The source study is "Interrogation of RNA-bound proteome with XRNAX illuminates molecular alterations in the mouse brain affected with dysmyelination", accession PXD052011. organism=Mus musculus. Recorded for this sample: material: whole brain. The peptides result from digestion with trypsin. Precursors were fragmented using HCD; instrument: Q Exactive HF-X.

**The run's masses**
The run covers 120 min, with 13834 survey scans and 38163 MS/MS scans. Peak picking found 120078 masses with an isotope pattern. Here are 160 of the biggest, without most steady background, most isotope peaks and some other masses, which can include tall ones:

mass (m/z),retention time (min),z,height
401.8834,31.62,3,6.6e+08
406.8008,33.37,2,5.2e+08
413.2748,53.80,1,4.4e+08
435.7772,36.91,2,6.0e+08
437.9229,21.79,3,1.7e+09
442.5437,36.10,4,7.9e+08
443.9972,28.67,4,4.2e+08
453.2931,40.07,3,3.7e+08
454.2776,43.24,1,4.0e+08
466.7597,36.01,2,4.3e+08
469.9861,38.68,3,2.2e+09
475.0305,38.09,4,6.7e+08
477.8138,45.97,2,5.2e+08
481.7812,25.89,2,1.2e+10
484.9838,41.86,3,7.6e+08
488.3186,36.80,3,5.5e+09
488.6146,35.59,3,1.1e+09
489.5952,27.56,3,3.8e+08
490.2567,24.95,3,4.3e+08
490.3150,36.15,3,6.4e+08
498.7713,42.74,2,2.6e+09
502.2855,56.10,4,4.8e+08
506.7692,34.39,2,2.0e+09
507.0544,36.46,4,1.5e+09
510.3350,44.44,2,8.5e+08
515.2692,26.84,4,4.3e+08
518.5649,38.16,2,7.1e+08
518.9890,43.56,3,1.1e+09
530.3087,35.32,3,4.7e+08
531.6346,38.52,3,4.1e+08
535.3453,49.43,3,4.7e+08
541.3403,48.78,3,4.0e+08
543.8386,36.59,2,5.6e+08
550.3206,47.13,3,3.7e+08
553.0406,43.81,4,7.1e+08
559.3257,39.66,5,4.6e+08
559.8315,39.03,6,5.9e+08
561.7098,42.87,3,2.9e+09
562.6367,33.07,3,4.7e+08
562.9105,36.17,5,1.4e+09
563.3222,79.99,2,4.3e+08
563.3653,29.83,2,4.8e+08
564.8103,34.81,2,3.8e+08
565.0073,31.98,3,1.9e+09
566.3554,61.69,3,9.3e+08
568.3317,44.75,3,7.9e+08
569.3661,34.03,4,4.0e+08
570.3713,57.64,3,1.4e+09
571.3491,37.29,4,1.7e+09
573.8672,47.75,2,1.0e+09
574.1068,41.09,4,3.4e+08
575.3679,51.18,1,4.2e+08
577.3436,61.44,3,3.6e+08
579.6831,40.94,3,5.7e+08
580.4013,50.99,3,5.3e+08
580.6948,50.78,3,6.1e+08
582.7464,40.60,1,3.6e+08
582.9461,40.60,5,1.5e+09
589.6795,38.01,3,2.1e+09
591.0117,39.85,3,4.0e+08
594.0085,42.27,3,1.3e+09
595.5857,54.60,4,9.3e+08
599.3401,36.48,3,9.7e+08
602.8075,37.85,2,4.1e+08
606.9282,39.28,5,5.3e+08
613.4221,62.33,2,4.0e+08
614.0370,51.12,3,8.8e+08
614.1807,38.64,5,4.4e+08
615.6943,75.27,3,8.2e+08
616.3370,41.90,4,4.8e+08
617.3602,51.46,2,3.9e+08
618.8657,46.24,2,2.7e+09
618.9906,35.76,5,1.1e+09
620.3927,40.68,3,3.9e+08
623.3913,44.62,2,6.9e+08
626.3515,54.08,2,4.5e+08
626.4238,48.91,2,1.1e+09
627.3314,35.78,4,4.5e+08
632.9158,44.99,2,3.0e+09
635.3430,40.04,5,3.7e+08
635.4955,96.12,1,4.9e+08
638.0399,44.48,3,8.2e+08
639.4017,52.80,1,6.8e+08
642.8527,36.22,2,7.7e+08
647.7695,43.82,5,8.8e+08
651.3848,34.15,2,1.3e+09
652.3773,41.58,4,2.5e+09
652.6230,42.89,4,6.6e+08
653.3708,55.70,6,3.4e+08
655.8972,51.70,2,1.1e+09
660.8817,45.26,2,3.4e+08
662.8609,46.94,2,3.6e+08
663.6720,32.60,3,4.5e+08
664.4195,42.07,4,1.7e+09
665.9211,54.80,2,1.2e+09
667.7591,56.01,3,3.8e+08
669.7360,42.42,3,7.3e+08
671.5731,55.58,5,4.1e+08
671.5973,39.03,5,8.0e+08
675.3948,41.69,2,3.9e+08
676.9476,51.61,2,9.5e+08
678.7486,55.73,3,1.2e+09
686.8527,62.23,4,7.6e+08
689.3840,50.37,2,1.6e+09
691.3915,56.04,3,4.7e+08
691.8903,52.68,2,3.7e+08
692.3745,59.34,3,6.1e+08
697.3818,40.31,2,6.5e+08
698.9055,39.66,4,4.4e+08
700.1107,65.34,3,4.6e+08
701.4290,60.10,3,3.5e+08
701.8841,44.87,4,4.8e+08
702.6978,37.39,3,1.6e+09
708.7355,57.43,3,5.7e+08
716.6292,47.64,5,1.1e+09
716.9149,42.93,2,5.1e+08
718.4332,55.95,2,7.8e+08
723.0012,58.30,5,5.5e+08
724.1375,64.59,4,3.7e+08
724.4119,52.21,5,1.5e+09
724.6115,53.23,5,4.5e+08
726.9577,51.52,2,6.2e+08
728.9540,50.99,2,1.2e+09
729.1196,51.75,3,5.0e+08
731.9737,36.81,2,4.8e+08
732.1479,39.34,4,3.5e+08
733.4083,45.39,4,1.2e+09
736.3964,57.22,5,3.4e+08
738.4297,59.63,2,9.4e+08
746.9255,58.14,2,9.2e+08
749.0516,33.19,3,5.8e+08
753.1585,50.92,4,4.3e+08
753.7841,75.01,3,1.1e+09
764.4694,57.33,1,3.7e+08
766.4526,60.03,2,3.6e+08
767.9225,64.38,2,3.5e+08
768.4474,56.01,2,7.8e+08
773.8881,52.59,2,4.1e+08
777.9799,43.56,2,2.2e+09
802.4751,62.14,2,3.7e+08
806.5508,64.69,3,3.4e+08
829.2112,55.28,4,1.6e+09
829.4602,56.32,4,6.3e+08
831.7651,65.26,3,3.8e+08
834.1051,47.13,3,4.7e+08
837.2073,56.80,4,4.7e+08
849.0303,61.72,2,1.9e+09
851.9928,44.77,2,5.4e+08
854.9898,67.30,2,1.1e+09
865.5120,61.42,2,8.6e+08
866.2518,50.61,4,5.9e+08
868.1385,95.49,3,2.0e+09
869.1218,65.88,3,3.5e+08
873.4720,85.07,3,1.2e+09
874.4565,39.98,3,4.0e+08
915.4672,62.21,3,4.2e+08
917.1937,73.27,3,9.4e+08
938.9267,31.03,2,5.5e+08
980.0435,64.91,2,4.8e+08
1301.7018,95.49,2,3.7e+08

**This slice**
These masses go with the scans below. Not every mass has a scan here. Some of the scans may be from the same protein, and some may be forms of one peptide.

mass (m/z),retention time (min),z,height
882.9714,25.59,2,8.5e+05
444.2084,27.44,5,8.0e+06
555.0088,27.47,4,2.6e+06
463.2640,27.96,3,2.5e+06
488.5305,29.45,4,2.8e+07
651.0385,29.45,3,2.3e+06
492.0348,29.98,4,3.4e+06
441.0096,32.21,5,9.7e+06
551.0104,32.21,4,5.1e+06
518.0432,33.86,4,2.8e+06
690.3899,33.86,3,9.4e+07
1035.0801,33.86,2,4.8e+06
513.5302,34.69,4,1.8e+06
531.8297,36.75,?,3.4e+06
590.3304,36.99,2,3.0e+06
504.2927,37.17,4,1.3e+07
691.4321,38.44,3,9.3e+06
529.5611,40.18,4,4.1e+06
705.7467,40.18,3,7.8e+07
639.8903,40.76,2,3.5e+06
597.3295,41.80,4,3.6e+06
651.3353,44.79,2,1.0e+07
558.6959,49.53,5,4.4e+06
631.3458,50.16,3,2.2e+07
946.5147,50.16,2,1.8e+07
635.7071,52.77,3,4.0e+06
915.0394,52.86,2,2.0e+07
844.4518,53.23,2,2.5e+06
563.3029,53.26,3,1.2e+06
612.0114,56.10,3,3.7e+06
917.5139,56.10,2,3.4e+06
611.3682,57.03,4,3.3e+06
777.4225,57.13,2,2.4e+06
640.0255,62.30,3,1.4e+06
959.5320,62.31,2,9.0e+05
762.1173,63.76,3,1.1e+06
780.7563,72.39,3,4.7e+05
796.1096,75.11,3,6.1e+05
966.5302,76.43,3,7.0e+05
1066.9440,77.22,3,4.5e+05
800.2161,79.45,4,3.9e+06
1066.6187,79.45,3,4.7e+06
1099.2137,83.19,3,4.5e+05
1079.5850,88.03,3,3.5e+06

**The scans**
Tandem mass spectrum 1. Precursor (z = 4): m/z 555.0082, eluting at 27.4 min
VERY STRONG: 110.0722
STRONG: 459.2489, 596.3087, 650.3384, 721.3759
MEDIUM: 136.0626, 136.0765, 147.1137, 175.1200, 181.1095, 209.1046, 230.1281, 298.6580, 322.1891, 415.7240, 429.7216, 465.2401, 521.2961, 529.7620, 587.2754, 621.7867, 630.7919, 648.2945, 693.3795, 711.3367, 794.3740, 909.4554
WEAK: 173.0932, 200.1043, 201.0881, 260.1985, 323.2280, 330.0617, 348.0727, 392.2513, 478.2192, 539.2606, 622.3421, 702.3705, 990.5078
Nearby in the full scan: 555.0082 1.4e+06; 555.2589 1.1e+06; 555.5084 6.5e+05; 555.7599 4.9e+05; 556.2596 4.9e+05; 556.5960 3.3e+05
Ranking:
  [TMTpro]-SEEAHAEDSVM[Oxidation]DHHFR 99%
Protein: SERPINE1 mRNA-binding protein 1 (Serbp1, Q9CY58)
Labelled peaks: 110.0722 (Imm-H); 721.3759 (b4); 459.2489 (y3); 650.3384 (b3); 596.3087 (y4); 175.1200 (y1); 322.1891 (y2); 429.7216 (b5++); 298.6580 (y4++); 794.3740 (y6-CH4SO); 587.2754 (b8++); 209.1046 (internal AH); 621.7867 (b9-H2O++); 521.2961 (b2); 711.3367 (y5); 630.7919 (b9++); 465.2401 (b6++); 693.3795 (a4); 230.1281 (y3++); 181.1095 (internal AH-CO); 529.7620 (b7++); 173.0932 (internal EA-CO); 201.0881 (internal EA); 622.3421 (a3); 392.2513 (b1)

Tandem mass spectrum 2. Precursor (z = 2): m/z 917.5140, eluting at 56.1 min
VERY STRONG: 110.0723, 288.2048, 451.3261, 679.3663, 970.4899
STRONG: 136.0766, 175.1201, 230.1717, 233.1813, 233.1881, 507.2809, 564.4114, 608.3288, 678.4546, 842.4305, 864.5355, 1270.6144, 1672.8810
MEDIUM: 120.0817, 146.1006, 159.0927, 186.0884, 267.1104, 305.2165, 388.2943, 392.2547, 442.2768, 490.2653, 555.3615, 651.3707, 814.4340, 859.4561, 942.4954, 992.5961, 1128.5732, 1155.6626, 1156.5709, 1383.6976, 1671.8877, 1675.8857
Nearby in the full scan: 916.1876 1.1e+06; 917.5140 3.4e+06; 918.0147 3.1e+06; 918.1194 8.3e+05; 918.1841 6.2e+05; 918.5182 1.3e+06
Ranking:
  [TMTpro]-SDTAYQWNLK[TMTpro] 99%
Protein: Oligodendrocyte-myelin glycoprotein (Omg, Q63912)
Labelled peaks: 451.3261 (y1); 970.4899 (b6); 679.3663 (b4); 842.4305 (b5); 507.2809 (b2); 678.4546 (y3); 864.5355 (y4); 136.0766 (Imm-Y); 564.4114 (y2); 1270.6144 (b8); 608.3288 (b3); 305.2165 (tag ion); 814.4340 (a5); 1156.5709 (b7); 651.3707 (a4); 992.5961 (y5); 392.2547 (b1); 942.4954 (a6); 1155.6626 (y6); 1383.6976 (b9); 159.0927 (Imm-W); 1128.5732 (a7)

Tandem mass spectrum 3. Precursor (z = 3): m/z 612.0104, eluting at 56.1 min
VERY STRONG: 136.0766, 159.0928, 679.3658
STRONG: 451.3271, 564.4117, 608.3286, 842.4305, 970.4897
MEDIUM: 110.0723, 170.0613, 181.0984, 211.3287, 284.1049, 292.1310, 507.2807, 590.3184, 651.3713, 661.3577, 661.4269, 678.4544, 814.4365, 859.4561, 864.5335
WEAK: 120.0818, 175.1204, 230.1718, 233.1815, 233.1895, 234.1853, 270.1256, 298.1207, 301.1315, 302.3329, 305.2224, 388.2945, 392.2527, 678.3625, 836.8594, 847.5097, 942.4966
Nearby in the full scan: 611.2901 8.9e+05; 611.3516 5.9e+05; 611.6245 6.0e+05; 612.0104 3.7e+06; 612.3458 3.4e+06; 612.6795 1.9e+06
Same neutral mass as scan 2, at another charge and at about the same time. Shared peaks include that scan's b3, b4, b5, b6, y1, y2, y3 and y4.
Ranking:
  [TMTpro]-SDTAYQWNLK[TMTpro] 99%
Protein: Oligodendrocyte-myelin glycoprotein (Omg, Q63912)
Labelled peaks: 136.0766 (Imm-Y); 679.3658 (b4); 159.0928 (Imm-W); 451.3271 (y1); 608.3286 (b3); 970.4897 (b6); 842.4305 (b5); 564.4117 (y2); 678.4544 (y3); 507.2807 (b2); 651.3713 (a4); 292.1310 (internal YQ); 814.4365 (a5); 590.3184 (b3-H2O); 661.4269 (y3-NH3); 864.5335 (y4); 661.3577 (b4-H2O); 942.4966 (a6); 847.5097 (y4-NH3); 301.1315 (internal WN); 392.2527 (b1)

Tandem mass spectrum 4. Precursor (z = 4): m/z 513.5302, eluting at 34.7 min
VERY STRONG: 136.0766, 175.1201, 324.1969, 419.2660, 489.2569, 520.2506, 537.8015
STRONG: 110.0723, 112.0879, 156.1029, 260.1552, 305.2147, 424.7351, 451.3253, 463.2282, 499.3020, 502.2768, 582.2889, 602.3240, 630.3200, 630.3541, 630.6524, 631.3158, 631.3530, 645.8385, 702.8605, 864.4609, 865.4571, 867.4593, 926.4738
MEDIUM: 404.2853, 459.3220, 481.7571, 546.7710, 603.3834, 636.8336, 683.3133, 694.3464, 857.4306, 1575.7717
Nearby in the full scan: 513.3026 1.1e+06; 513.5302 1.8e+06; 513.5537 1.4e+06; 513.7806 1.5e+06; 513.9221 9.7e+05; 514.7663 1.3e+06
Ranking:
  [TMTpro]-RADQLADESLESTRR 99%
Protein: Synaptosomal-associated protein 25 (Snap25, P60879)
Labelled peaks: 175.1201 (y1); 324.1969 (b3++); 489.2569 (y8++); 537.8015 (b7++); 630.3541 (b3-NH3); 631.3158 (y5-NH3); 602.3240 (b8++); 260.1552 (y4++); 645.8385 (b9++); 424.7351 (y7++); 630.3200 (y11-NH3++); 582.2889 (y10++); 305.2147 (tag ion); 112.0879 (Imm-R-NH3); 702.8605 (y12++); 502.2768 (y4-NH3); 636.8336 (b9-H2O++); 546.7710 (y9++); 694.3464 (y12-NH3++)

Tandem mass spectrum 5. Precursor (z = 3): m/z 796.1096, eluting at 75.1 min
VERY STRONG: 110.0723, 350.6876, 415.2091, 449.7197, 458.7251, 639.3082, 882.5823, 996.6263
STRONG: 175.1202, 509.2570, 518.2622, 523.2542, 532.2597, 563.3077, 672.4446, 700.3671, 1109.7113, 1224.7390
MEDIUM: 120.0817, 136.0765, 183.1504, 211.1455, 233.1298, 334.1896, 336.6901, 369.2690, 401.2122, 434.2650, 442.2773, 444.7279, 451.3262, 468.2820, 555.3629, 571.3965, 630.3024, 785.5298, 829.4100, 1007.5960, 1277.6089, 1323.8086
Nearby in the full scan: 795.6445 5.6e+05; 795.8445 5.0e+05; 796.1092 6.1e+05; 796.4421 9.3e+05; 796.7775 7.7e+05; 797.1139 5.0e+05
Ranking:
  [TMTpro]-EEHESFVDINPLTGIILR 99%
Protein: Lysosome membrane protein 2 (Scarb2, O35114)
Labelled peaks: 882.5823 (y8); 639.3082 (b8++); 458.7251 (b5++); 415.2091 (b4++); 449.7197 (b5-H2O++); 110.0723 (Imm-H); 996.6263 (y9); 350.6876 (b3++); 523.2542 (b6-H2O++); 1224.7390 (y11); 563.3077 (b2); 1109.7113 (y10); 532.2597 (b6++); 672.4446 (y6); 175.1202 (y1); 700.3671 (b3); 120.0817 (Imm-F); 571.3965 (y5); 1323.8086 (y12); 829.4100 (b4); 785.5298 (y7); 434.2650 (b1); 630.3024 (b8-H2O++); 183.1504 (internal PL-CO); 1277.6089 (b8); 555.3629 (y10++); 211.1455 (internal PL)

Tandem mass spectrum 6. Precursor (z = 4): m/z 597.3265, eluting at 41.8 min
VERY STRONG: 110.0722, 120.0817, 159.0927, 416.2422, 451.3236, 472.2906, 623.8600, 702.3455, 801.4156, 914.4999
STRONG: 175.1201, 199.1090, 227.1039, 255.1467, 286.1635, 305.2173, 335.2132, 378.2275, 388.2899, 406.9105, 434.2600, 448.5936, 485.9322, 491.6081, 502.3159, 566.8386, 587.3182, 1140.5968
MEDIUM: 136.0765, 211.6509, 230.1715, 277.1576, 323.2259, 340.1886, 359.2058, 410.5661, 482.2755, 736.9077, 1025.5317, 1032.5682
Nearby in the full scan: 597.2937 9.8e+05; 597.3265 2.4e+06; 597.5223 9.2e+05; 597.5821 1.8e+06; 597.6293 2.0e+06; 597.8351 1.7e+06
Ranking:
  [TMTpro]-EHK[TMTpro]ENPELVDDLSPR 90%
Protein: Protein piccolo (Pclo, Q9QYX7)
Labelled peaks: 416.2422 (b5+++); 110.0722 (Imm-H); 702.3455 (y6); 623.8600 (b5++); 472.2906 (y4); 801.4156 (y7); 914.4999 (y8); 587.3182 (y5); 434.2600 (b1); 227.1039 (internal PE); 378.2275 (b4+++); 286.1635 (b2++); 255.1467 (y2-NH3); 566.8386 (b4++); 448.5936 (b6+++); 491.6081 (b7+++); 199.1090 (internal PE-CO); 335.2132 (b3+++); 305.2173 (tag ion); 502.3159 (b3++); 175.1201 (y1); 1140.5968 (y10); 736.9077 (b7++); 359.2058 (y3); 277.1576 (b2-H2O++); 340.1886 (internal PEL); 1025.5317 (y9-H2O)

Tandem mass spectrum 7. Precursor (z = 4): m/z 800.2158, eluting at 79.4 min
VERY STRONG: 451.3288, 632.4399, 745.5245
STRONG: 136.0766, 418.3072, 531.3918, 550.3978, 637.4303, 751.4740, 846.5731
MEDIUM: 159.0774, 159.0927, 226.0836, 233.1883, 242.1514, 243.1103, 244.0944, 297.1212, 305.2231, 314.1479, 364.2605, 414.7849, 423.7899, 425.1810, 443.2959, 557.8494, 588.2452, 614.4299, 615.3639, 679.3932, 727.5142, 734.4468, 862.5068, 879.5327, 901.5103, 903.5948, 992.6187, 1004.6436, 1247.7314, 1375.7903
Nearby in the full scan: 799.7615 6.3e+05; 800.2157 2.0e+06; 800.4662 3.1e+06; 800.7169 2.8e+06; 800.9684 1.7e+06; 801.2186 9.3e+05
Ranking:
  [TMTpro]-IITITGTQDQIQNAQYLLQNSVK[TMTpro] 99%
Protein: Heterogeneous nuclear ribonucleoprotein K (Hnrnpk, P61979)
Labelled peaks: 451.3288 (y1); 632.4399 (b3); 745.5245 (b4); 550.3978 (y2); 751.4740 (y4); 846.5731 (b5); 637.4303 (y3); 531.3918 (b2); 418.3072 (b1); 136.0766 (Imm-Y); 314.1479 (internal QNA); 244.0944 (internal QD); 614.4299 (b3-H2O); 727.5142 (b4-H2O); 879.5327 (y5); 862.5068 (y5-NH3); 992.6187 (y6); 1004.6436 (b7); 242.1514 (internal QI); 903.5948 (b6); 243.1103 (internal QN); 734.4468 (y4-NH3); 1375.7903 (b10); 159.0774 (internal TG); 1247.7314 (b9)

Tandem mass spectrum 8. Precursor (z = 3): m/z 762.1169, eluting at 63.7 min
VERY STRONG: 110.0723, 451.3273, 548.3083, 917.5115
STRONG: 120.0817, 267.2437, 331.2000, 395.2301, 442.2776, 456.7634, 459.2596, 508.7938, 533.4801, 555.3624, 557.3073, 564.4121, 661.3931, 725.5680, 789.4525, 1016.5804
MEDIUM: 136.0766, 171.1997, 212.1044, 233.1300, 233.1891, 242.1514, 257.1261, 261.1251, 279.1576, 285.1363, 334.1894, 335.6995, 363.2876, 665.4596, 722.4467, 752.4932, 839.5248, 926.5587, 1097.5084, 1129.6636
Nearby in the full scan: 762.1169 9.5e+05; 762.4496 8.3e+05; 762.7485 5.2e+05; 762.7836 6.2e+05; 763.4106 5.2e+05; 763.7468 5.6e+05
Ranking:
  [TMTpro]-QDLQQVLQTSSSTLK[TMTpro] 99%
Protein: Glypican-5 (Gpc5, Q8CAL5)
Labelled peaks: 451.3273 (y1); 917.5115 (b5); 548.3083 (b2); 661.3931 (b3); 789.4525 (b4); 1016.5804 (b6); 564.4121 (y2); 665.4596 (y3); 752.4932 (y4); 839.5248 (y5); 926.5587 (y6); 1129.6636 (b7)

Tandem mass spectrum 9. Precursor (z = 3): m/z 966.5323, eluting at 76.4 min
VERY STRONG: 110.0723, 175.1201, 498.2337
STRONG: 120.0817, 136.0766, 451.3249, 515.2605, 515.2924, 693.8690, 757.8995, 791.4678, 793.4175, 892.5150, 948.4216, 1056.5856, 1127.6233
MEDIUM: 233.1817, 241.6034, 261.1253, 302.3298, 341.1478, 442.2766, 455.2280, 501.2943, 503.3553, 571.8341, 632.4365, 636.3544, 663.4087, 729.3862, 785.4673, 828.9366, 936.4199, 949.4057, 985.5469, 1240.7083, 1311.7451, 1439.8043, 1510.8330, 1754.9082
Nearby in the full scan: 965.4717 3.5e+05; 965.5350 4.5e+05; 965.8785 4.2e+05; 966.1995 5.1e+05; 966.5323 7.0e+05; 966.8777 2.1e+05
Ranking:
  [TMTpro]-TSVAQTHLEDAGAAIAAAEAAVQQLR picked at isotope +1 99%
Protein: Protein piccolo (Pclo, Q9QYX7)
Labelled peaks: 110.0723 (Imm-H); 175.1201 (y1); 1127.6233 (y11); 515.2924 (b7++); 757.8995 (b12++); 1056.5856 (y10); 892.5150 (b6); 693.8690 (b10++); 791.4678 (b5); 793.4175 (b13++); 1439.8043 (y15); 1240.7083 (y12); 636.3544 (b9++); 1311.7451 (y13); 571.8341 (b8++); 729.3862 (b11++); 1510.8330 (y16); 985.5469 (y9); 828.9366 (b14++); 663.4087 (b4); 1754.9082 (y18); 785.4673 (y7)

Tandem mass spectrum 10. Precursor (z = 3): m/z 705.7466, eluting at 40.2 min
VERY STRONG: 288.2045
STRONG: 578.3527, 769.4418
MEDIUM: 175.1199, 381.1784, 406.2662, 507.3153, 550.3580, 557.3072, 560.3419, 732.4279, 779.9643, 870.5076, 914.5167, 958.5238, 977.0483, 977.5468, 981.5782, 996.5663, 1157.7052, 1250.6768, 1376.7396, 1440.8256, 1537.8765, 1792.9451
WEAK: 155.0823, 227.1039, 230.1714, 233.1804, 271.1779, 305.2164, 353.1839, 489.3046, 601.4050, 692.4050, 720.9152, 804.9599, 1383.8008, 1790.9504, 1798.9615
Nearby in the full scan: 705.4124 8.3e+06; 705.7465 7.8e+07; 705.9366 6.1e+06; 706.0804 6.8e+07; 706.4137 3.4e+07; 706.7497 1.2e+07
Ranking:
  [TMTpro]-TTAPGPEPAK[TMTpro]PGDLR 99%
Protein: Zinc finger CCCH domain-containing protein 18 (Zc3h18, Q0P678)
Labelled peaks: 288.2045 (y2); 578.3527 (b3); 769.4418 (y12++); 1157.7052 (y8); 557.3072 (y5); 1537.8765 (y12); 175.1199 (y1); 507.3153 (b2); 732.4279 (b5); 870.5076 (internal PAK[TMTpro]PGD); 550.3580 (a3); 958.5238 (b7); 381.1784 (internal PGPE); 406.2662 (b1); 914.5167 (b13++); 779.9643 (b10++); 560.3419 (b3-H2O); 1440.8256 (y11); 601.4050 (internal PAK[TMTpro]); 271.1779 (y2-NH3); 692.4050 (y10++); 227.1039 (internal PE); 489.3046 (b2-H2O); 155.0823 (internal PG); 804.9599 (y13++); 1383.8008 (y10); 305.2164 (tag ion); 720.9152 (y11++)

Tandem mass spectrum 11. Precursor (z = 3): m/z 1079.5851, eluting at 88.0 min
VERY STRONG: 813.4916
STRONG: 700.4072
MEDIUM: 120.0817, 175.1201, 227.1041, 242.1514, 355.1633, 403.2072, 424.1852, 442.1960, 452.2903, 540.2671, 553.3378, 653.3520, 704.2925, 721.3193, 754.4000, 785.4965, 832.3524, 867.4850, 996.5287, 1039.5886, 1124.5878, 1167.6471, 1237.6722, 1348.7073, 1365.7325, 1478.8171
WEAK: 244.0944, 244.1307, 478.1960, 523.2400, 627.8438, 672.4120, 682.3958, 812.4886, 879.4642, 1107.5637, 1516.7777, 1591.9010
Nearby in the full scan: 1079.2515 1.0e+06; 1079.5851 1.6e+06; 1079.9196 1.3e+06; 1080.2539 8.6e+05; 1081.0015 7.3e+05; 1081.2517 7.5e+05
Ranking:
  [TMTpro]-FTFIPEQSFDQLLQLQEITLHNNR picked at isotope +1 99%
Protein: Oligodendrocyte-myelin glycoprotein (Omg, Q63912)
Labelled peaks: 813.4916 (b4); 700.4072 (b3); 1124.5878 (y9); 1237.6722 (y10); 355.1633 (internal PEQ); 1365.7325 (y11); 540.2671 (y4); 754.4000 (y6); 1478.8171 (y12); 704.2925 (internal PEQSFD); 996.5287 (y8); 867.4850 (y7); 553.3378 (b2); 785.4965 (a4); 1039.5886 (b6); 120.0817 (Imm-F); 403.2072 (y3); 653.3520 (y5); 227.1041 (internal PE); 242.1514 (internal QL); 1348.7073 (y11-NH3); 442.1960 (internal PEQS); 452.2903 (b1); 1167.6471 (b7); 175.1201 (y1); 672.4120 (a3); 682.3958 (b3-H2O); 244.0944 (internal DQ); 1107.5637 (y9-NH3); 1591.9010 (y13); 478.1960 (internal QSFD); 523.2400 (y4-NH3); 1516.7777 (b10)

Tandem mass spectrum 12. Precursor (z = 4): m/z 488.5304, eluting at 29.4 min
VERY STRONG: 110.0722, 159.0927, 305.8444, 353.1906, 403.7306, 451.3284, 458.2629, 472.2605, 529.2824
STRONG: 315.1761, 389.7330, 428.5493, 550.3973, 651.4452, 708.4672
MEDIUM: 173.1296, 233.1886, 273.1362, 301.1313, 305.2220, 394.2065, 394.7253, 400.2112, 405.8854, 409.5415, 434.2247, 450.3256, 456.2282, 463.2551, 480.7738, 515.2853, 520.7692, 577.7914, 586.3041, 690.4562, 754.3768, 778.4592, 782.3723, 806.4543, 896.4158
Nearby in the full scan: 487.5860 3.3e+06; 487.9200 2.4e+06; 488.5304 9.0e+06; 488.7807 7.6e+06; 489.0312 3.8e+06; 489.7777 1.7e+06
Ranking:
  [TMTpro]-RGGSGSHNWGTVK[TMTpro] 99%
Protein: SERPINE1 mRNA-binding protein 1 (Serbp1, Q9CY58)
Labelled peaks: 159.0927 (Imm-W); 451.3284 (y1); 472.2605 (b7++); 529.2824 (b8++); 110.0722 (Imm-H); 353.1906 (b8+++); 403.7306 (b6++); 550.3973 (y2); 708.4672 (y4); 315.1761 (b7+++); 651.4452 (y3); 690.4562 (y4-H2O); 806.4543 (b6); 273.1362 (internal NW-CO); 394.7253 (b6-H2O++); 520.7692 (b8-NH3++); 463.2551 (b7-H2O++); 778.4592 (a6); 434.2247 (b10+++); 301.1313 (internal NW)

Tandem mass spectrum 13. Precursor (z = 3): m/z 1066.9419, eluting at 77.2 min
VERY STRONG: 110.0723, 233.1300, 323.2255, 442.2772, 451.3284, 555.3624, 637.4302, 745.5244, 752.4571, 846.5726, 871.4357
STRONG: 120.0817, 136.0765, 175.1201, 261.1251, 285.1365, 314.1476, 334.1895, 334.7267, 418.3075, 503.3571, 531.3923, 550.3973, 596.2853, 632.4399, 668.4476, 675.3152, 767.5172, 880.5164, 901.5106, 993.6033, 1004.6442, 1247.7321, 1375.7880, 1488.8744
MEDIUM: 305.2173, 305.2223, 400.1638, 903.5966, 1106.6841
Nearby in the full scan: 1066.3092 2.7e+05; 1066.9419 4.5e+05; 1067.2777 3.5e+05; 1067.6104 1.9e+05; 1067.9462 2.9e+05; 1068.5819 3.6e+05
Relative to scan 7, the neutral mass is about 0.97 Da heavier. Recurring here: scan 7's b5, b6, b7, b9, b10, y1, y2 and y3. Moved by the same mass: scan 7's y4 to 752.4571, y5 to 880.5164, y6 to 993.6033.
Ranking:
  [TMTpro]-IITITGTQDQIQNAQYLLQN[Deamidated]SVK[TMTpro] 99%
Protein: Heterogeneous nuclear ribonucleoprotein K (Hnrnpk, P61979)
Labelled peaks: 451.3284 (y1); 752.4571 (y4); 637.4302 (y3); 745.5244 (b4); 846.5726 (b5); 418.3075 (b1); 993.6033 (y6); 632.4399 (b3); 880.5164 (y5); 531.3923 (b2); 136.0765 (Imm-Y); 1375.7880 (b10); 550.3973 (y2); 1004.6442 (b7); 314.1476 (internal QNA); 1247.7321 (b9); 1488.8744 (b11); 903.5966 (b6); 305.2173 (tag ion); 1106.6841 (y7)

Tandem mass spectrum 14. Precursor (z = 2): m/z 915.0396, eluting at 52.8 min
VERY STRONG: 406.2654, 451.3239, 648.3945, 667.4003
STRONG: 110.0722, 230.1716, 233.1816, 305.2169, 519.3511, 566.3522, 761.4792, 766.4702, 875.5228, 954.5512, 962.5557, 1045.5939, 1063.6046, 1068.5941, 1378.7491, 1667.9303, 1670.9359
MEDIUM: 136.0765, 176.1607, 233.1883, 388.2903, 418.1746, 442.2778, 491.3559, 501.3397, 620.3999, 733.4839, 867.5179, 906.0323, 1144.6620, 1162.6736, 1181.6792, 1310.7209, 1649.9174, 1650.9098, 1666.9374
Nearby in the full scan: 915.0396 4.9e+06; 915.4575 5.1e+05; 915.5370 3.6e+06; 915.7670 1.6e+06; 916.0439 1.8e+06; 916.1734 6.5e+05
Ranking:
  [TMTpro]-TIELNSTVTDK[TMTpro] 99%
Protein: Protein piccolo (Pclo, Q9QYX7)
Labelled peaks: 451.3239 (y1); 648.3945 (b3); 667.4003 (y3); 406.2654 (b1); 761.4792 (b4); 875.5228 (b5); 519.3511 (b2); 566.3522 (y2); 305.2169 (tag ion); 766.4702 (y4); 1068.5941 (y7); 1378.7491 (b10); 954.5512 (y6); 1045.5939 (b7-H2O); 962.5557 (b6); 1063.6046 (b7); 1162.6736 (b8); 867.5179 (y5); 1144.6620 (b8-H2O); 1181.6792 (y8); 620.3999 (a3); 1310.7209 (y9); 906.0323 (p-H2O++); 491.3559 (a2); 501.3397 (b2-H2O); 733.4839 (a4)

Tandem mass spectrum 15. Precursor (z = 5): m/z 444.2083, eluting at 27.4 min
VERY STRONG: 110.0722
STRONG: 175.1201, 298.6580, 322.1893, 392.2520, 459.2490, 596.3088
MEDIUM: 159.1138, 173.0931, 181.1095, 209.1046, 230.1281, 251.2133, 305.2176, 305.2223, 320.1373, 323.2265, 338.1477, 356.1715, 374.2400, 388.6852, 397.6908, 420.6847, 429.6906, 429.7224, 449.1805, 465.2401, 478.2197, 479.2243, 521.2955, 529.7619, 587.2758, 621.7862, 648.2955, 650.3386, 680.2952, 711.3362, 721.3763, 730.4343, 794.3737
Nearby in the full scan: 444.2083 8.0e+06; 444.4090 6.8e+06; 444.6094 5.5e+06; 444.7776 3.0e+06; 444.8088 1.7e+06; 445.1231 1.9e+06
The same neutral mass as scan 1, at another charge and at about the same time. Recurring here: scan 1's b8++, y1, y2, y3, y3++, y4, y4++ and y5.
Ranking:
  [TMTpro]-SEEAHAEDSVM[Oxidation]DHHFR 99%
Protein: SERPINE1 mRNA-binding protein 1 (Serbp1, Q9CY58)
Labelled peaks: 110.0722 (Imm-H); 459.2490 (y3); 298.6580 (y4++); 322.1893 (y2); 392.2520 (b1); 596.3088 (y4); 175.1201 (y1); 209.1046 (internal AH); 429.6906 (y6++); 721.3763 (b4); 397.6908 (y6-CH4SO++); 794.3737 (y6-CH4SO); 429.7224 (b5++); 305.2176 (tag ion); 587.2758 (b8++); 711.3362 (y5); 521.2955 (b2); 230.1281 (y3++); 181.1095 (internal AH-CO); 320.1373 (internal EAH-H2O); 529.7619 (b7++); 356.1715 (y5++); 420.6847 (y6-H2O++); 621.7862 (b9-H2O++); 648.2955 (y11-CH4SO++); 338.1477 (internal EAH); 479.2243 (y7++); 650.3386 (b3); 465.2401 (b6++); 680.2952 (y11++)

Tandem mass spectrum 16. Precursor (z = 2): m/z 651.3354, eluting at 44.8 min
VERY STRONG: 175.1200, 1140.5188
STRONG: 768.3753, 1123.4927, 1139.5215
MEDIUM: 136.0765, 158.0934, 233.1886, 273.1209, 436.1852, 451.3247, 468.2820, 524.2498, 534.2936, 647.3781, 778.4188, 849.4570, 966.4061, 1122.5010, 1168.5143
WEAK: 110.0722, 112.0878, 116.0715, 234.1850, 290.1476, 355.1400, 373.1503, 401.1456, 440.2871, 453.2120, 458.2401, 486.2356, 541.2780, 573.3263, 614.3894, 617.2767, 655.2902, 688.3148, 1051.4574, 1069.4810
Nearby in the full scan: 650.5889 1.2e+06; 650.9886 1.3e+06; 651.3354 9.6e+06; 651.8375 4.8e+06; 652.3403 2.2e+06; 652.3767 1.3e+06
Ranking:
  [TMTpro]-GGDLMAYDR 99%
Protein: Heterogeneous nuclear ribonucleoprotein K (Hnrnpk, P61979)
Labelled peaks: 175.1200 (y1); 768.3753 (y6); 136.0765 (Imm-Y); 647.3781 (b4); 778.4188 (b5); 849.4570 (b6); 273.1209 (y2-NH3); 524.2498 (y4); 158.0934 (y1-NH3); 436.1852 (y3-NH3); 112.0878 (Imm-R-NH3); 655.2902 (y5); 290.1476 (y2); 453.2120 (y3)

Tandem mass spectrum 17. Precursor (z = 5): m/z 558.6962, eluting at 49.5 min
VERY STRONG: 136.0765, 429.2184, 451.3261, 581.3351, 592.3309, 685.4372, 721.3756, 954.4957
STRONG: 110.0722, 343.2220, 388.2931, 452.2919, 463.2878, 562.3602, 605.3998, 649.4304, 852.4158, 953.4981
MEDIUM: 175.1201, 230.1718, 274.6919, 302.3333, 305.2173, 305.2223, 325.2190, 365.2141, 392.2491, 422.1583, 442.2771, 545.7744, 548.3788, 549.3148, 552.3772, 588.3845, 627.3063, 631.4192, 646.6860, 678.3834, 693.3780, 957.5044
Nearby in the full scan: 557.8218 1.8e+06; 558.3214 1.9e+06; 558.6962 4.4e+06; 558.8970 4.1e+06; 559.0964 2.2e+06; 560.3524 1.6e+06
Ranking:
  [TMTpro]-SAEEMYEEMMHK[TMTpro]PHK[TMTpro] 99%
Protein: Protein piccolo (Pclo, Q9QYX7)
Labelled peaks: 136.0765 (Imm-Y); 721.3756 (b4); 685.4372 (y3); 451.3261 (y1); 592.3309 (b3); 110.0722 (Imm-H); 463.2878 (b2); 852.4158 (b5); 343.2220 (y3++); 392.2491 (b1); 588.3845 (y2); 305.2173 (tag ion); 646.6860 (y10+++); 549.3148 (y8+++); 693.3780 (a4); 422.1583 (internal YEE)

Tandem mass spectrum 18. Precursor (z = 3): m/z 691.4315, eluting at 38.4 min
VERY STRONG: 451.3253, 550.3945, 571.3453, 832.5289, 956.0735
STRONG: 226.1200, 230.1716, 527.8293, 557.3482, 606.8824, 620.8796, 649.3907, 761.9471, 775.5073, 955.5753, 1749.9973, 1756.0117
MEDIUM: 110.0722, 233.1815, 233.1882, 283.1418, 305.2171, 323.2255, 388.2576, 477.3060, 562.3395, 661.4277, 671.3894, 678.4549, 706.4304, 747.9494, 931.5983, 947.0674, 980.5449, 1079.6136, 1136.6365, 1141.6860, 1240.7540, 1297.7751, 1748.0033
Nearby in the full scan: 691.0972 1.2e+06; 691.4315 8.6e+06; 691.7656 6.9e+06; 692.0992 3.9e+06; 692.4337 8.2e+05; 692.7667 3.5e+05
Ranking:
  [TMTpro]-K[TMTpro]ESTSVGPQVK[TMTpro] 99%
Protein: Zinc finger CCCH domain-containing protein 18 (Zc3h18, Q0P678)
Labelled peaks: 451.3253 (y1); 832.5289 (y5); 571.3453 (b5++); 550.3945 (y2); 775.5073 (y4); 649.3907 (b7++); 761.9471 (b9++); 620.8796 (b6++); 226.1200 (internal PQ); 527.8293 (b4++); 562.3395 (b5-H2O++); 388.2576 (y4++); 305.2171 (tag ion); 283.1418 (internal GPQ); 931.5983 (y6); 1240.7540 (b6); 1141.6860 (b5); 678.4549 (y3); 1297.7751 (b7); 661.4277 (y3-NH3); 477.3060 (b3++)

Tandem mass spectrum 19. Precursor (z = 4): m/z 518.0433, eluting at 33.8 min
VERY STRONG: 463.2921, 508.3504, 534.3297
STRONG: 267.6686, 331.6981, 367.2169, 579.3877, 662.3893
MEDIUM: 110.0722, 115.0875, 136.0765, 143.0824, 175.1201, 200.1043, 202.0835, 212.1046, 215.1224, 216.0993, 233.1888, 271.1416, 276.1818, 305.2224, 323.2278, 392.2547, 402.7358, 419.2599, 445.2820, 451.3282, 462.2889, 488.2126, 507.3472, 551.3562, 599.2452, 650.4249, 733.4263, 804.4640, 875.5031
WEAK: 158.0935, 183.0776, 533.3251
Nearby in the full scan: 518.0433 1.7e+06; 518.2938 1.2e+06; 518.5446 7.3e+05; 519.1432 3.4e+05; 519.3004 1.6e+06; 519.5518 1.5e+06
Ranking:
  [TMTpro]-SAAQAAAQTNSNAAGK[TMTpro] 99%
Protein: SERPINE1 mRNA-binding protein 1 (Serbp1, Q9CY58)
Labelled peaks: 508.3504 (y2); 534.3297 (b3); 463.2921 (b2); 579.3877 (y3); 662.3893 (b4); 451.3282 (y1); 733.4263 (b5); 804.4640 (b6); 200.1043 (internal AQ); 650.4249 (y4); 875.5031 (b7); 392.2547 (b1); 143.0824 (internal AA); 202.0835 (internal NS); 115.0875 (internal AA-CO); 445.2820 (b2-H2O); 216.0993 (internal TN)

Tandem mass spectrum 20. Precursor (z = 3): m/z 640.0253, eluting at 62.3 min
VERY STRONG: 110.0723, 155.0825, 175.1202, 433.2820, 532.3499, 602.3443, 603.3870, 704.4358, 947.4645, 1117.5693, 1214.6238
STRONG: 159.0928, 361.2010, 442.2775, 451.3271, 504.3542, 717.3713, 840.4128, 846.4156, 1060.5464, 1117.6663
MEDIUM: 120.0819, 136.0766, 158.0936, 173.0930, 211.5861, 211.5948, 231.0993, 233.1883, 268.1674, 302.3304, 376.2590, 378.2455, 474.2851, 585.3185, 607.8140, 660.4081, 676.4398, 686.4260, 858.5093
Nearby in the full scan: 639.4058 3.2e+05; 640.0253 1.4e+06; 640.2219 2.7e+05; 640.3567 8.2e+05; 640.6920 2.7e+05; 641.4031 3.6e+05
Ranking:
  [TMTpro]-AGVATPGLTEDQLWR 99%
Protein: Sideroflexin-3 (Sfxn3, Q91V61)
Labelled peaks: 603.3870 (b4); 532.3499 (b3); 155.0825 (internal PG); 947.4645 (y7); 1214.6238 (y10); 1117.5693 (y9); 602.3443 (y4); 175.1202 (y1); 704.4358 (b5); 717.3713 (y5); 504.3542 (a3); 846.4156 (y6); 1060.5464 (y8); 159.0928 (Imm-W); 361.2010 (y2); 686.4260 (b5-H2O); 268.1674 (internal PGL); 474.2851 (y3); 676.4398 (a5); 858.5093 (b7); 173.0930 (internal AT); 607.8140 (y10++); 231.0993 (internal TE); 158.0936 (y1-NH3); 585.3185 (y4-NH3)

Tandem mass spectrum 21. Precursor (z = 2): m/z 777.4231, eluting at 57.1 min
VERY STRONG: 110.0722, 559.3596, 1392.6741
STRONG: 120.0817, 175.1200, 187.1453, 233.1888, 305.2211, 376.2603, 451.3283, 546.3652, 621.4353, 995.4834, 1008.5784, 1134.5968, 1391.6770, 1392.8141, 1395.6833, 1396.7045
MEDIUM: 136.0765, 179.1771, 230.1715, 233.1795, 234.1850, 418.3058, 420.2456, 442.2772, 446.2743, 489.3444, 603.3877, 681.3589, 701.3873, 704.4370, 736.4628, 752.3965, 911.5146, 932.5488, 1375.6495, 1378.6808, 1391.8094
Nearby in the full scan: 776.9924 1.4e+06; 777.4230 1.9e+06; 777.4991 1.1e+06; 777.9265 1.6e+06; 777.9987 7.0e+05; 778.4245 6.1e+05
Ranking:
  [TMTpro]-DNFAQDLGTLR 99%
Protein: Glial fibrillary acidic protein (Gfap, P03995)
Labelled peaks: 559.3596 (y5); 1134.5968 (y10); 175.1200 (y1); 995.4834 (b6); 120.0817 (Imm-F); 420.2456 (b1); 681.3589 (b3); 752.3965 (b4); 446.2743 (y4)

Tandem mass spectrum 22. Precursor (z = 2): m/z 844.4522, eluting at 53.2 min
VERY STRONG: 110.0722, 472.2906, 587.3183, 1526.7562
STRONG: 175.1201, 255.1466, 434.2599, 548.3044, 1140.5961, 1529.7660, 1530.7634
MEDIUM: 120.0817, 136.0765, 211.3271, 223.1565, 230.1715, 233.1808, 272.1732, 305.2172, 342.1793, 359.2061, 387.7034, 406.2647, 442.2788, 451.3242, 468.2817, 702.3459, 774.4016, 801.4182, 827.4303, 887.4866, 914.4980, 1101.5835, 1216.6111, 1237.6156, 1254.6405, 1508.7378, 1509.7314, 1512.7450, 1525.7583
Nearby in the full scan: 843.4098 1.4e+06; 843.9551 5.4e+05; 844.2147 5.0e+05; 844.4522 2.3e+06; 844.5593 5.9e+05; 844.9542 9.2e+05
Relative to scan 6, this peptide measures about 698.39 Da lighter. Recurring here: scan 6's y1, y3, y4, y5, y6, y7, y8 and y10.
Ranking:
  [TMTpro]-ENPELVDDLSPR 99%
Protein: Protein piccolo (Pclo, Q9QYX7)
Labelled peaks: 472.2906 (y4); 587.3183 (y5); 255.1466 (y2-NH3); 1140.5961 (y10); 434.2599 (b1); 548.3044 (b2); 175.1201 (y1); 1254.6405 (y11); 272.1732 (y2); 774.4016 (b4); 914.4980 (y8); 1216.6111 (b8); 305.2172 (tag ion); 887.4866 (b5); 1101.5835 (b7); 359.2061 (y3); 406.2647 (a1); 1237.6156 (y11-NH3); 801.4182 (y7); 702.3459 (y6); 342.1793 (y3-NH3)

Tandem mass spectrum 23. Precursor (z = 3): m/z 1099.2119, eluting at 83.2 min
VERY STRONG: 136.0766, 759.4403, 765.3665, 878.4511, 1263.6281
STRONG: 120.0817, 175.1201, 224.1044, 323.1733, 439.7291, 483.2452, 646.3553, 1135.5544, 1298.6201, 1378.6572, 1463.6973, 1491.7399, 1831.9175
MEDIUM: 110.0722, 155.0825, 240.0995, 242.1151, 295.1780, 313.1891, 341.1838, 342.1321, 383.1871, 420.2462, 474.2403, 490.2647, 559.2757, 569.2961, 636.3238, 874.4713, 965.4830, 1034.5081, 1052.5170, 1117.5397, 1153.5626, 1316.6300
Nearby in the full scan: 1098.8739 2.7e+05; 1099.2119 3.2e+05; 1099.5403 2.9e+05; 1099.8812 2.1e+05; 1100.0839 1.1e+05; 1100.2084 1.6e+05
Ranking:
  [TMTpro]-DSEEISSTYFPGSVIDYPEDIGVSLDR picked at isotope +1 99%
Protein: Protein piccolo (Pclo, Q9QYX7)
Labelled peaks: 765.3665 (b4); 136.0766 (Imm-Y); 1263.6281 (y11); 759.4403 (y7); 878.4511 (b5); 175.1201 (y1); 1135.5544 (b8-H2O); 1491.7399 (y13); 1378.6572 (y12); 1831.9175 (y17); 120.0817 (Imm-F); 646.3553 (y6); 224.1044 (internal PGS-H2O); 1463.6973 (b10); 1298.6201 (b9-H2O); 569.2961 (internal PGSVID); 490.2647 (y4); 1316.6300 (b9); 242.1151 (internal PGS); 341.1838 (internal PGSV); 1153.5626 (b8); 636.3238 (b3); 965.4830 (b6); 155.0825 (internal PG); 1034.5081 (b7-H2O); 342.1321 (internal PED); 420.2462 (b1); 874.4713 (y8); 1052.5170 (b7)

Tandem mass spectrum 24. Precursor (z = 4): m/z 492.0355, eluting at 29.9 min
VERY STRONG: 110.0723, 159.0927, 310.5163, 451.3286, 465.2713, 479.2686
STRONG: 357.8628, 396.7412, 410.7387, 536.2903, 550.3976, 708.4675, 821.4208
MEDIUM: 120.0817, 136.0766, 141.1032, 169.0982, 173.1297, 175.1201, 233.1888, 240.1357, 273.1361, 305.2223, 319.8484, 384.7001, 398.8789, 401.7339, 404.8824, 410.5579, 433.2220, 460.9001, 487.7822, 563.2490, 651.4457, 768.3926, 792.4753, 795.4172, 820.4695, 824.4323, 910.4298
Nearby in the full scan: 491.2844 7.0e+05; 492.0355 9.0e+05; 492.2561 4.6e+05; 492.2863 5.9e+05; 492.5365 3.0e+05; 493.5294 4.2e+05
Against scan 12, the neutral mass is about 14.02 Da heavier. Shared peaks include scan 12's y1, y2, y3 and y4. Shifted by that mass, divided by the ion's charge: that scan's b6 to 820.4695, b6++ to 410.7387, b7++ to 479.2686, b7+++ to 319.8484, b8++ to 536.2903.
Ranking:
  [TMTpro]-R[Methyl]GGSGSHNWGTVK[TMTpro] 80%
Protein: SERPINE1 mRNA-binding protein 1 (Serbp1, Q9CY58), if the peptide is right
Labelled peaks: 110.0723 (Imm-H); 451.3286 (y1); 159.0927 (Imm-W); 479.2686 (b7++); 357.8628 (b8+++); 410.7387 (b6++); 536.2903 (b8++); 550.3976 (y2); 708.4675 (y4); 820.4695 (b6); 319.8484 (b7+++); 651.4457 (y3); 487.7822 (p-NH3++++); 792.4753 (a6); 401.7339 (b6-H2O++)

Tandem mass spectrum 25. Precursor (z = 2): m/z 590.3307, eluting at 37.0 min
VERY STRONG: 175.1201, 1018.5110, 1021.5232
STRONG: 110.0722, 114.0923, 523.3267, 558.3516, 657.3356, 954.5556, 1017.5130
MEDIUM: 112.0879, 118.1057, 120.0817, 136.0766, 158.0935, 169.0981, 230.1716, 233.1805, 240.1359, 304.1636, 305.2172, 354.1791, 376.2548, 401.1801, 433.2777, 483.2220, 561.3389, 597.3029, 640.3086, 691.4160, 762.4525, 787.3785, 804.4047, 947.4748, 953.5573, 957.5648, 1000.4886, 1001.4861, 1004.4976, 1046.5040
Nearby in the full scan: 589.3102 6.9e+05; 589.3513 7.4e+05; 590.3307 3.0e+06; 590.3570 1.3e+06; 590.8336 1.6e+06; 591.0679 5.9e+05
Ranking:
  [TMTpro]-AFPAANER 99%
Protein: Protein piccolo (Pclo, Q9QYX7)
Labelled peaks: 175.1201 (y1); 523.3267 (b2); 657.3356 (y6); 376.2548 (b1); 640.3086 (y6-NH3); 691.4160 (b4); 804.4047 (y7); 120.0817 (Imm-F); 401.1801 (y3-NH3); 158.0935 (y1-NH3); 483.2220 (internal PAANE); 112.0879 (Imm-R-NH3); 354.1791 (internal PAAN); 762.4525 (b5); 305.2172 (tag ion); 787.3785 (y7-NH3); 240.1359 (internal PAA); 304.1636 (y2)

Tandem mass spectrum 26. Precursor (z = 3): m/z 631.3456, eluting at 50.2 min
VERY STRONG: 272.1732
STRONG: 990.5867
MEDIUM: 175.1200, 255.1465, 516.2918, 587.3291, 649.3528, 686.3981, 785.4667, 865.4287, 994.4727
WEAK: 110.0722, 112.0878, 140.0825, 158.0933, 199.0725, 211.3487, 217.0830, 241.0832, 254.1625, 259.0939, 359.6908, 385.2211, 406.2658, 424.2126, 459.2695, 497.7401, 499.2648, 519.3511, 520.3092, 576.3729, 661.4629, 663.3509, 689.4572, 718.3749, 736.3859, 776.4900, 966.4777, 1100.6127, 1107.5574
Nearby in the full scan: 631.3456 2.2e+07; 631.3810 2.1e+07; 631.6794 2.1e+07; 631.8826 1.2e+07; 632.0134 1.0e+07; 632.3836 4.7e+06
Ranking:
  [TMTpro]-SQESEELVVAGGGGLR 99%
Protein: Protein piccolo (Pclo, Q9QYX7)
Labelled peaks: 994.4727 (b6); 175.1200 (y1); 686.3981 (y8); 587.3291 (y7); 516.2918 (y6); 649.3528 (b3); 865.4287 (b5); 785.4667 (y9); 736.3859 (b4); 1107.5574 (b7); 520.3092 (b2); 158.0933 (y1-NH3); 718.3749 (b4-H2O); 459.2695 (y5); 385.2211 (y4-NH3); 499.2648 (y6-NH3); 112.0878 (Imm-R-NH3); 966.4777 (a6)

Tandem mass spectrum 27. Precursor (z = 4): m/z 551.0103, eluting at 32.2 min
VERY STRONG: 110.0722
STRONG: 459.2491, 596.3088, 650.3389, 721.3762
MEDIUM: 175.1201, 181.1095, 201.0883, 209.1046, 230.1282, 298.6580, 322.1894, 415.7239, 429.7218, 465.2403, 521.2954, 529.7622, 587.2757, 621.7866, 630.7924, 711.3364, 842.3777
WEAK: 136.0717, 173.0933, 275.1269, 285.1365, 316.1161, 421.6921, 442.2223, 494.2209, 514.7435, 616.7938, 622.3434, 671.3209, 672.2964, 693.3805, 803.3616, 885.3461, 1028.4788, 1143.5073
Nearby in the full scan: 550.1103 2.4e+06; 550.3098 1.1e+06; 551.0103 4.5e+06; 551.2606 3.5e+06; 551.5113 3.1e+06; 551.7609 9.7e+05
Relative to scan 1, this peptide measures about 15.99 Da lighter. The peaks in common include scan 1's b9++, y1, y2, y3, y3++, y4, y4++ and y5.
Ranking:
  [TMTpro]-SEEAHAEDSVMDHHFR 99%
Protein: SERPINE1 mRNA-binding protein 1 (Serbp1, Q9CY58)
Labelled peaks: 110.0722 (Imm-H); 721.3762 (b4); 459.2491 (y3); 596.3088 (y4); 650.3389 (b3); 322.1894 (y2); 298.6580 (y4++); 175.1201 (y1); 429.7218 (b5++); 842.3777 (y6); 621.7866 (b9-H2O++); 587.2757 (b8++); 711.3364 (y5); 209.1046 (internal AH); 630.7924 (b9++); 465.2403 (b6++); 521.2954 (b2); 529.7622 (b7++); 230.1282 (y3++); 181.1095 (internal AH-CO); 201.0883 (internal EA); 693.3805 (a4); 622.3434 (a3); 442.2223 (y3-NH3); 1028.4788 (y8); 1143.5073 (y9); 173.0933 (internal EA-CO); 803.3616 (b12++); 672.2964 (y11++); 514.7435 (y8++); 671.3209 (b10-H2O++); 421.6921 (y6++); 275.1269 (internal HH); 285.1365 (internal HF); 494.2209 (y12+++); 316.1161 (internal AED)

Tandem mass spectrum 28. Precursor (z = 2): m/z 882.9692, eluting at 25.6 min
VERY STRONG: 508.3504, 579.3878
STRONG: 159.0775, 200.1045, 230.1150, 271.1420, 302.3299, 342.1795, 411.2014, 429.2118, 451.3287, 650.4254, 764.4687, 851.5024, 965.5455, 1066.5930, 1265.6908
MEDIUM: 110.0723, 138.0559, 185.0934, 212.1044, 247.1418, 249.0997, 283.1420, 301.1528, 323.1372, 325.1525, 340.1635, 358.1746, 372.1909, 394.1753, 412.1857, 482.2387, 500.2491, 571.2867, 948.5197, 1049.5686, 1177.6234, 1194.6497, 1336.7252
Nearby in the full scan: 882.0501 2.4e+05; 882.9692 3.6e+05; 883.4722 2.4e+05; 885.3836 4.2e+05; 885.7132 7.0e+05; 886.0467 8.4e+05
Compared with scan 19, the neutral mass is about 304.22 Da lighter. The peaks in common include that scan's y1, y2, y3 and y4. Shifted by that mass: scan 19's b2 to 159.0775, b3 to 230.1150, b4 to 358.1746, b5 to 429.2118, b6 to 500.2491.
Ranking:
  SAAQAAAQTNSNAAGK[TMTpro] 99%
Protein: SERPINE1 mRNA-binding protein 1 (Serbp1, Q9CY58)
Labelled peaks: 508.3504 (y2); 579.3878 (y3); 1066.5930 (y8); 200.1045 (internal AQ); 650.4254 (y4); 271.1420 (internal AAQ); 764.4687 (y5); 159.0775 (b2); 429.2118 (b5); 230.1150 (b3); 851.5024 (y6); 965.5455 (y7); 411.2014 (b5-H2O); 1265.6908 (y10); 451.3287 (y1); 342.1795 (internal AAQA); 412.1857 (b5-NH3); 500.2491 (b6); 1194.6497 (y9); 283.1420 (internal AQT-H2O); 301.1528 (internal AQT); 571.2867 (b7); 1177.6234 (y9-NH3); 372.1909 (internal AAQT); 1336.7252 (y11); 482.2387 (b6-H2O); 212.1044 (b3-H2O); 358.1746 (b4); 1049.5686 (y8-NH3); 948.5197 (y7-NH3); 340.1635 (b4-H2O)

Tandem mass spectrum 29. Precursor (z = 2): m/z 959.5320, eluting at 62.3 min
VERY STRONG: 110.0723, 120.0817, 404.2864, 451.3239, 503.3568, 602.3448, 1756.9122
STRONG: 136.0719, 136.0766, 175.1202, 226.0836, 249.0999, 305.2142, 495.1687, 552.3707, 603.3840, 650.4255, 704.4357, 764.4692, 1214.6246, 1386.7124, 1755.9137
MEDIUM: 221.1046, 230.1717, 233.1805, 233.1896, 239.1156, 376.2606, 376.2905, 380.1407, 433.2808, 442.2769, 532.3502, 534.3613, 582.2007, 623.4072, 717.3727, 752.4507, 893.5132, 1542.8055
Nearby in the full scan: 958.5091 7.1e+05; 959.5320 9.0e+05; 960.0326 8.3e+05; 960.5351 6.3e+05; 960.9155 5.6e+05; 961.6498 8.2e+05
The same neutral mass as scan 20, at another charge and at about the same time. Shared peaks include scan 20's b3, b4, b5, y1, y4, y5 and y10.
Ranking:
  [TMTpro]-AGVATPGLTEDQLWR 99%
Protein: Sideroflexin-3 (Sfxn3, Q91V61)
Labelled peaks: 602.3448 (y4); 1214.6246 (y10); 704.4357 (b5); 175.1202 (y1); 603.3840 (b4); 1386.7124 (y12); 433.2808 (b2); 532.3502 (b3); 1542.8055 (y14); 717.3727 (y5)

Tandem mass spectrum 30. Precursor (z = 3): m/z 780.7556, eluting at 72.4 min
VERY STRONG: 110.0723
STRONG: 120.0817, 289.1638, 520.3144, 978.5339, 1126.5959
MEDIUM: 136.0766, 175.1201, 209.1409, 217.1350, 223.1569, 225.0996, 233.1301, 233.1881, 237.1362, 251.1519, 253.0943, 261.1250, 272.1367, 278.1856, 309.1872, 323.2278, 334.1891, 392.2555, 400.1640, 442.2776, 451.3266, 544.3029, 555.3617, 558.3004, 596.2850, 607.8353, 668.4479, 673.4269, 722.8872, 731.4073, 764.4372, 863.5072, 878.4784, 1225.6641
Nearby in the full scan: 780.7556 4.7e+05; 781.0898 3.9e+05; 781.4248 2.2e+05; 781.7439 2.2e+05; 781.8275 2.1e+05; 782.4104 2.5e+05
Ranking:
  [TMTpro]-SQPFVDHVFTFTILDNR 99%
Protein: Ribosome biogenesis protein BRX1 homolog (Brix1, Q9DCA5)
Labelled peaks: 110.0723 (Imm-H); 289.1638 (y2); 520.3144 (b2); 1126.5959 (y9); 978.5339 (b6); 120.0817 (Imm-F); 558.3004 (b7++); 1225.6641 (y10); 764.4372 (b4); 175.1201 (y1); 878.4784 (y7); 225.0996 (internal DH-CO); 863.5072 (b5); 272.1367 (y2-NH3); 392.2555 (b1); 253.0943 (internal DH); 209.1409 (internal HV-CO); 731.4073 (y6); 607.8353 (b8++); 237.1362 (internal HV); 596.2850 (internal PFVDH); 722.8872 (b10-H2O++)

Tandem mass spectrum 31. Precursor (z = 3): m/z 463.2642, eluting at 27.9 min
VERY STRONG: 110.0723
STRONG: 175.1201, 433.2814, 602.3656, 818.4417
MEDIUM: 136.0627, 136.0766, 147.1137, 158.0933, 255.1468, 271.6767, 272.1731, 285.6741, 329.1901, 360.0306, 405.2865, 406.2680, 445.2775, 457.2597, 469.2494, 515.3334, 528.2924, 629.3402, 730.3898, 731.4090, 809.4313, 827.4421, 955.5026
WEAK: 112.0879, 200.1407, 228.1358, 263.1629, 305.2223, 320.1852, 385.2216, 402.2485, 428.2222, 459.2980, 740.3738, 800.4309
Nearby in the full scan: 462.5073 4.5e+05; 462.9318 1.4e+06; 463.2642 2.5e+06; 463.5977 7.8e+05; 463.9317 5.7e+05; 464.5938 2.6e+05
Ranking:
  [TMTpro]-QHSESLNIR 99%
Protein: Intercellular adhesion molecule 2 (Icam2, P35330)
Labelled peaks: 110.0723 (Imm-H); 818.4417 (y7); 175.1201 (y1); 602.3656 (y5); 731.4090 (y6); 285.6741 (b2++); 457.2597 (p-H2O+++); 955.5026 (y8); 158.0933 (y1-NH3); 329.1901 (b3++); 469.2494 (y8-H2O++); 515.3334 (y4); 385.2216 (y3-NH3); 320.1852 (b3-H2O++); 428.2222 (b5-H2O++); 402.2485 (y3); 800.4309 (y7-H2O); 228.1358 (internal LN); 112.0879 (Imm-R-NH3); 200.1407 (internal LN-CO)

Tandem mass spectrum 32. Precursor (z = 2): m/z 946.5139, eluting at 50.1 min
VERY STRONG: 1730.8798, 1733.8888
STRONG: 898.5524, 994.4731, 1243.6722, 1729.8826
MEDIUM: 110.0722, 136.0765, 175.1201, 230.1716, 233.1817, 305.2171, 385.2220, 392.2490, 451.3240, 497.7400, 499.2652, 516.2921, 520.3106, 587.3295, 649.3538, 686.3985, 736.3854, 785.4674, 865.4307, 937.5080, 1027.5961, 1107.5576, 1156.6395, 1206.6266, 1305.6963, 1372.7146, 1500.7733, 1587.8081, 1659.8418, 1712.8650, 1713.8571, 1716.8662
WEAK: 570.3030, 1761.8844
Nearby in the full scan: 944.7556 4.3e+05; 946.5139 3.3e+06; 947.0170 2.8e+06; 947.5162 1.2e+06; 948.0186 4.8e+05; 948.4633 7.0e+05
The same neutral mass as scan 26, at another charge and at about the same time. Recurring here: that scan's b5, b6, b7, y1, y6, y7, y8 and y9.
Ranking:
  [TMTpro]-SQESEELVVAGGGGLR 99%
Protein: Protein piccolo (Pclo, Q9QYX7)
Labelled peaks: 1243.6722 (y13); 994.4731 (b6); 898.5524 (y10); 175.1201 (y1); 1107.5576 (b7); 587.3295 (y7); 1206.6266 (b8); 1027.5961 (y11); 686.3985 (y8); 392.2490 (b1); 516.2921 (y6); 1372.7146 (y14); 649.3538 (b3); 785.4674 (y9); 937.5080 (p-H2O++); 1500.7733 (y15); 520.3106 (b2); 305.2171 (tag ion); 865.4307 (b5); 1156.6395 (y12); 1305.6963 (b9); 499.2652 (y6-NH3); 736.3854 (b4); 385.2220 (y4-NH3); 570.3030 (y7-NH3)

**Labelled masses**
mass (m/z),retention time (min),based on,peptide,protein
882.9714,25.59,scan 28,SAAQAAAQTNSNAAGK[TMTpro],Serbp1
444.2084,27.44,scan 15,[TMTpro]-SEEAHAEDSVM[Oxidation]DHHFR,Serbp1
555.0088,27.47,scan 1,[TMTpro]-SEEAHAEDSVM[Oxidation]DHHFR,Serbp1
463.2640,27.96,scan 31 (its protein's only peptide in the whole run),[TMTpro]-QHSESLNIR,Icam2 (rests on one peptide)
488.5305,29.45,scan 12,[TMTpro]-RGGSGSHNWGTVK[TMTpro],Serbp1
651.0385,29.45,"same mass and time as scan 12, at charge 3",[TMTpro]-RGGSGSHNWGTVK[TMTpro],Serbp1
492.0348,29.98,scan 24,[TMTpro]-R[Methyl]GGSGSHNWGTVK[TMTpro] (uncertain),"Serbp1, if the peptide is right"
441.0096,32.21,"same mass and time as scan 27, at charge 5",[TMTpro]-SEEAHAEDSVMDHHFR,Serbp1
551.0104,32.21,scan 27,[TMTpro]-SEEAHAEDSVMDHHFR,Serbp1
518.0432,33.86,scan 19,[TMTpro]-SAAQAAAQTNSNAAGK[TMTpro],Serbp1
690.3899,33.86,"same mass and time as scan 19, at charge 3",[TMTpro]-SAAQAAAQTNSNAAGK[TMTpro],Serbp1
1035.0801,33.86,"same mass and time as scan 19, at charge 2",[TMTpro]-SAAQAAAQTNSNAAGK[TMTpro],Serbp1
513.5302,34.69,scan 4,[TMTpro]-RADQLADESLESTRR,Snap25
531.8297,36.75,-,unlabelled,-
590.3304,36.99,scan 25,[TMTpro]-AFPAANER,Pclo
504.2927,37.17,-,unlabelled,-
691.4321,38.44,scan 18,[TMTpro]-K[TMTpro]ESTSVGPQVK[TMTpro],Zc3h18
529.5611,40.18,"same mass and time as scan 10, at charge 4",[TMTpro]-TTAPGPEPAK[TMTpro]PGDLR,Zc3h18
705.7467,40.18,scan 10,[TMTpro]-TTAPGPEPAK[TMTpro]PGDLR,Zc3h18
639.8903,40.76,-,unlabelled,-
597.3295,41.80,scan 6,[TMTpro]-EHK[TMTpro]ENPELVDDLSPR,Pclo
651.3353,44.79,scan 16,[TMTpro]-GGDLMAYDR,Hnrnpk
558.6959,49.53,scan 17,[TMTpro]-SAEEMYEEMMHK[TMTpro]PHK[TMTpro],Pclo
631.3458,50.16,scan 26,[TMTpro]-SQESEELVVAGGGGLR,Pclo
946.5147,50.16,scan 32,[TMTpro]-SQESEELVVAGGGGLR,Pclo
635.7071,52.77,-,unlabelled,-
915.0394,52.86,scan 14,[TMTpro]-TIELNSTVTDK[TMTpro],Pclo
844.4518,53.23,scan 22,[TMTpro]-ENPELVDDLSPR,Pclo
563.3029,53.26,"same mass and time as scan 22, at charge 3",[TMTpro]-ENPELVDDLSPR,Pclo
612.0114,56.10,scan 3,[TMTpro]-SDTAYQWNLK[TMTpro],Omg
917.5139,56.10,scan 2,[TMTpro]-SDTAYQWNLK[TMTpro],Omg
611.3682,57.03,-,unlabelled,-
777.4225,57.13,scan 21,[TMTpro]-DNFAQDLGTLR,Gfap
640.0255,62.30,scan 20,[TMTpro]-AGVATPGLTEDQLWR,Sfxn3
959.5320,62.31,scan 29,[TMTpro]-AGVATPGLTEDQLWR,Sfxn3
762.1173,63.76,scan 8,[TMTpro]-QDLQQVLQTSSSTLK[TMTpro],Gpc5
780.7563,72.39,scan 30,[TMTpro]-SQPFVDHVFTFTILDNR,Brix1
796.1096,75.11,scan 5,[TMTpro]-EEHESFVDINPLTGIILR,Scarb2
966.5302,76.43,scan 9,[TMTpro]-TSVAQTHLEDAGAAIAAAEAAVQQLR picked at isotope +1,Pclo
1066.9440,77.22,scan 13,[TMTpro]-IITITGTQDQIQNAQYLLQN[Deamidated]SVK[TMTpro],Hnrnpk
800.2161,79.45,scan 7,[TMTpro]-IITITGTQDQIQNAQYLLQNSVK[TMTpro],Hnrnpk
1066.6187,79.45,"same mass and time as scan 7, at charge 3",[TMTpro]-IITITGTQDQIQNAQYLLQNSVK[TMTpro],Hnrnpk
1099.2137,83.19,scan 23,[TMTpro]-DSEEISSTYFPGSVIDYPEDIGVSLDR picked at isotope +1,Pclo
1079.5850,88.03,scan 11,[TMTpro]-FTFIPEQSFDQLLQLQEITLHNNR picked at isotope +1,Omg

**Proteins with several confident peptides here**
- Scans 1, 12, 15, 19, 27 and 28: 3 peptides of SERPINE1 mRNA-binding protein 1 (Serbp1, Q9CY58). These scans cover residues 53-68, 216-228 and 329-344 of its 407 residues. Scan 24 may belong here too.
- Scans 2, 3 and 11: 2 peptides of Oligodendrocyte-myelin glycoprotein (Omg, Q63912). These scans cover residues 117-126 and 203-226 of its 440 residues.
- Scans 6, 9, 14, 17, 22, 23, 25, 26 and 32: 8 peptides of Protein piccolo (Pclo, Q9QYX7). These scans cover residues 1427-1441, 1585-1600, 1604-1614, 1848-1862, 1865-1872, 2157-2183 and 4830-4855 of its 5068 residues.
- Scans 7, 13 and 16: 2 peptides of Heterogeneous nuclear ribonucleoprotein K (Hnrnpk, P61979). These scans cover residues 317-325 and 434-456 of its 463 residues.
- Scans 10 and 18: 2 peptides of Zinc finger CCCH domain-containing protein 18 (Zc3h18, Q0P678). These scans cover residues 496-506 and 648-662 of its 948 residues.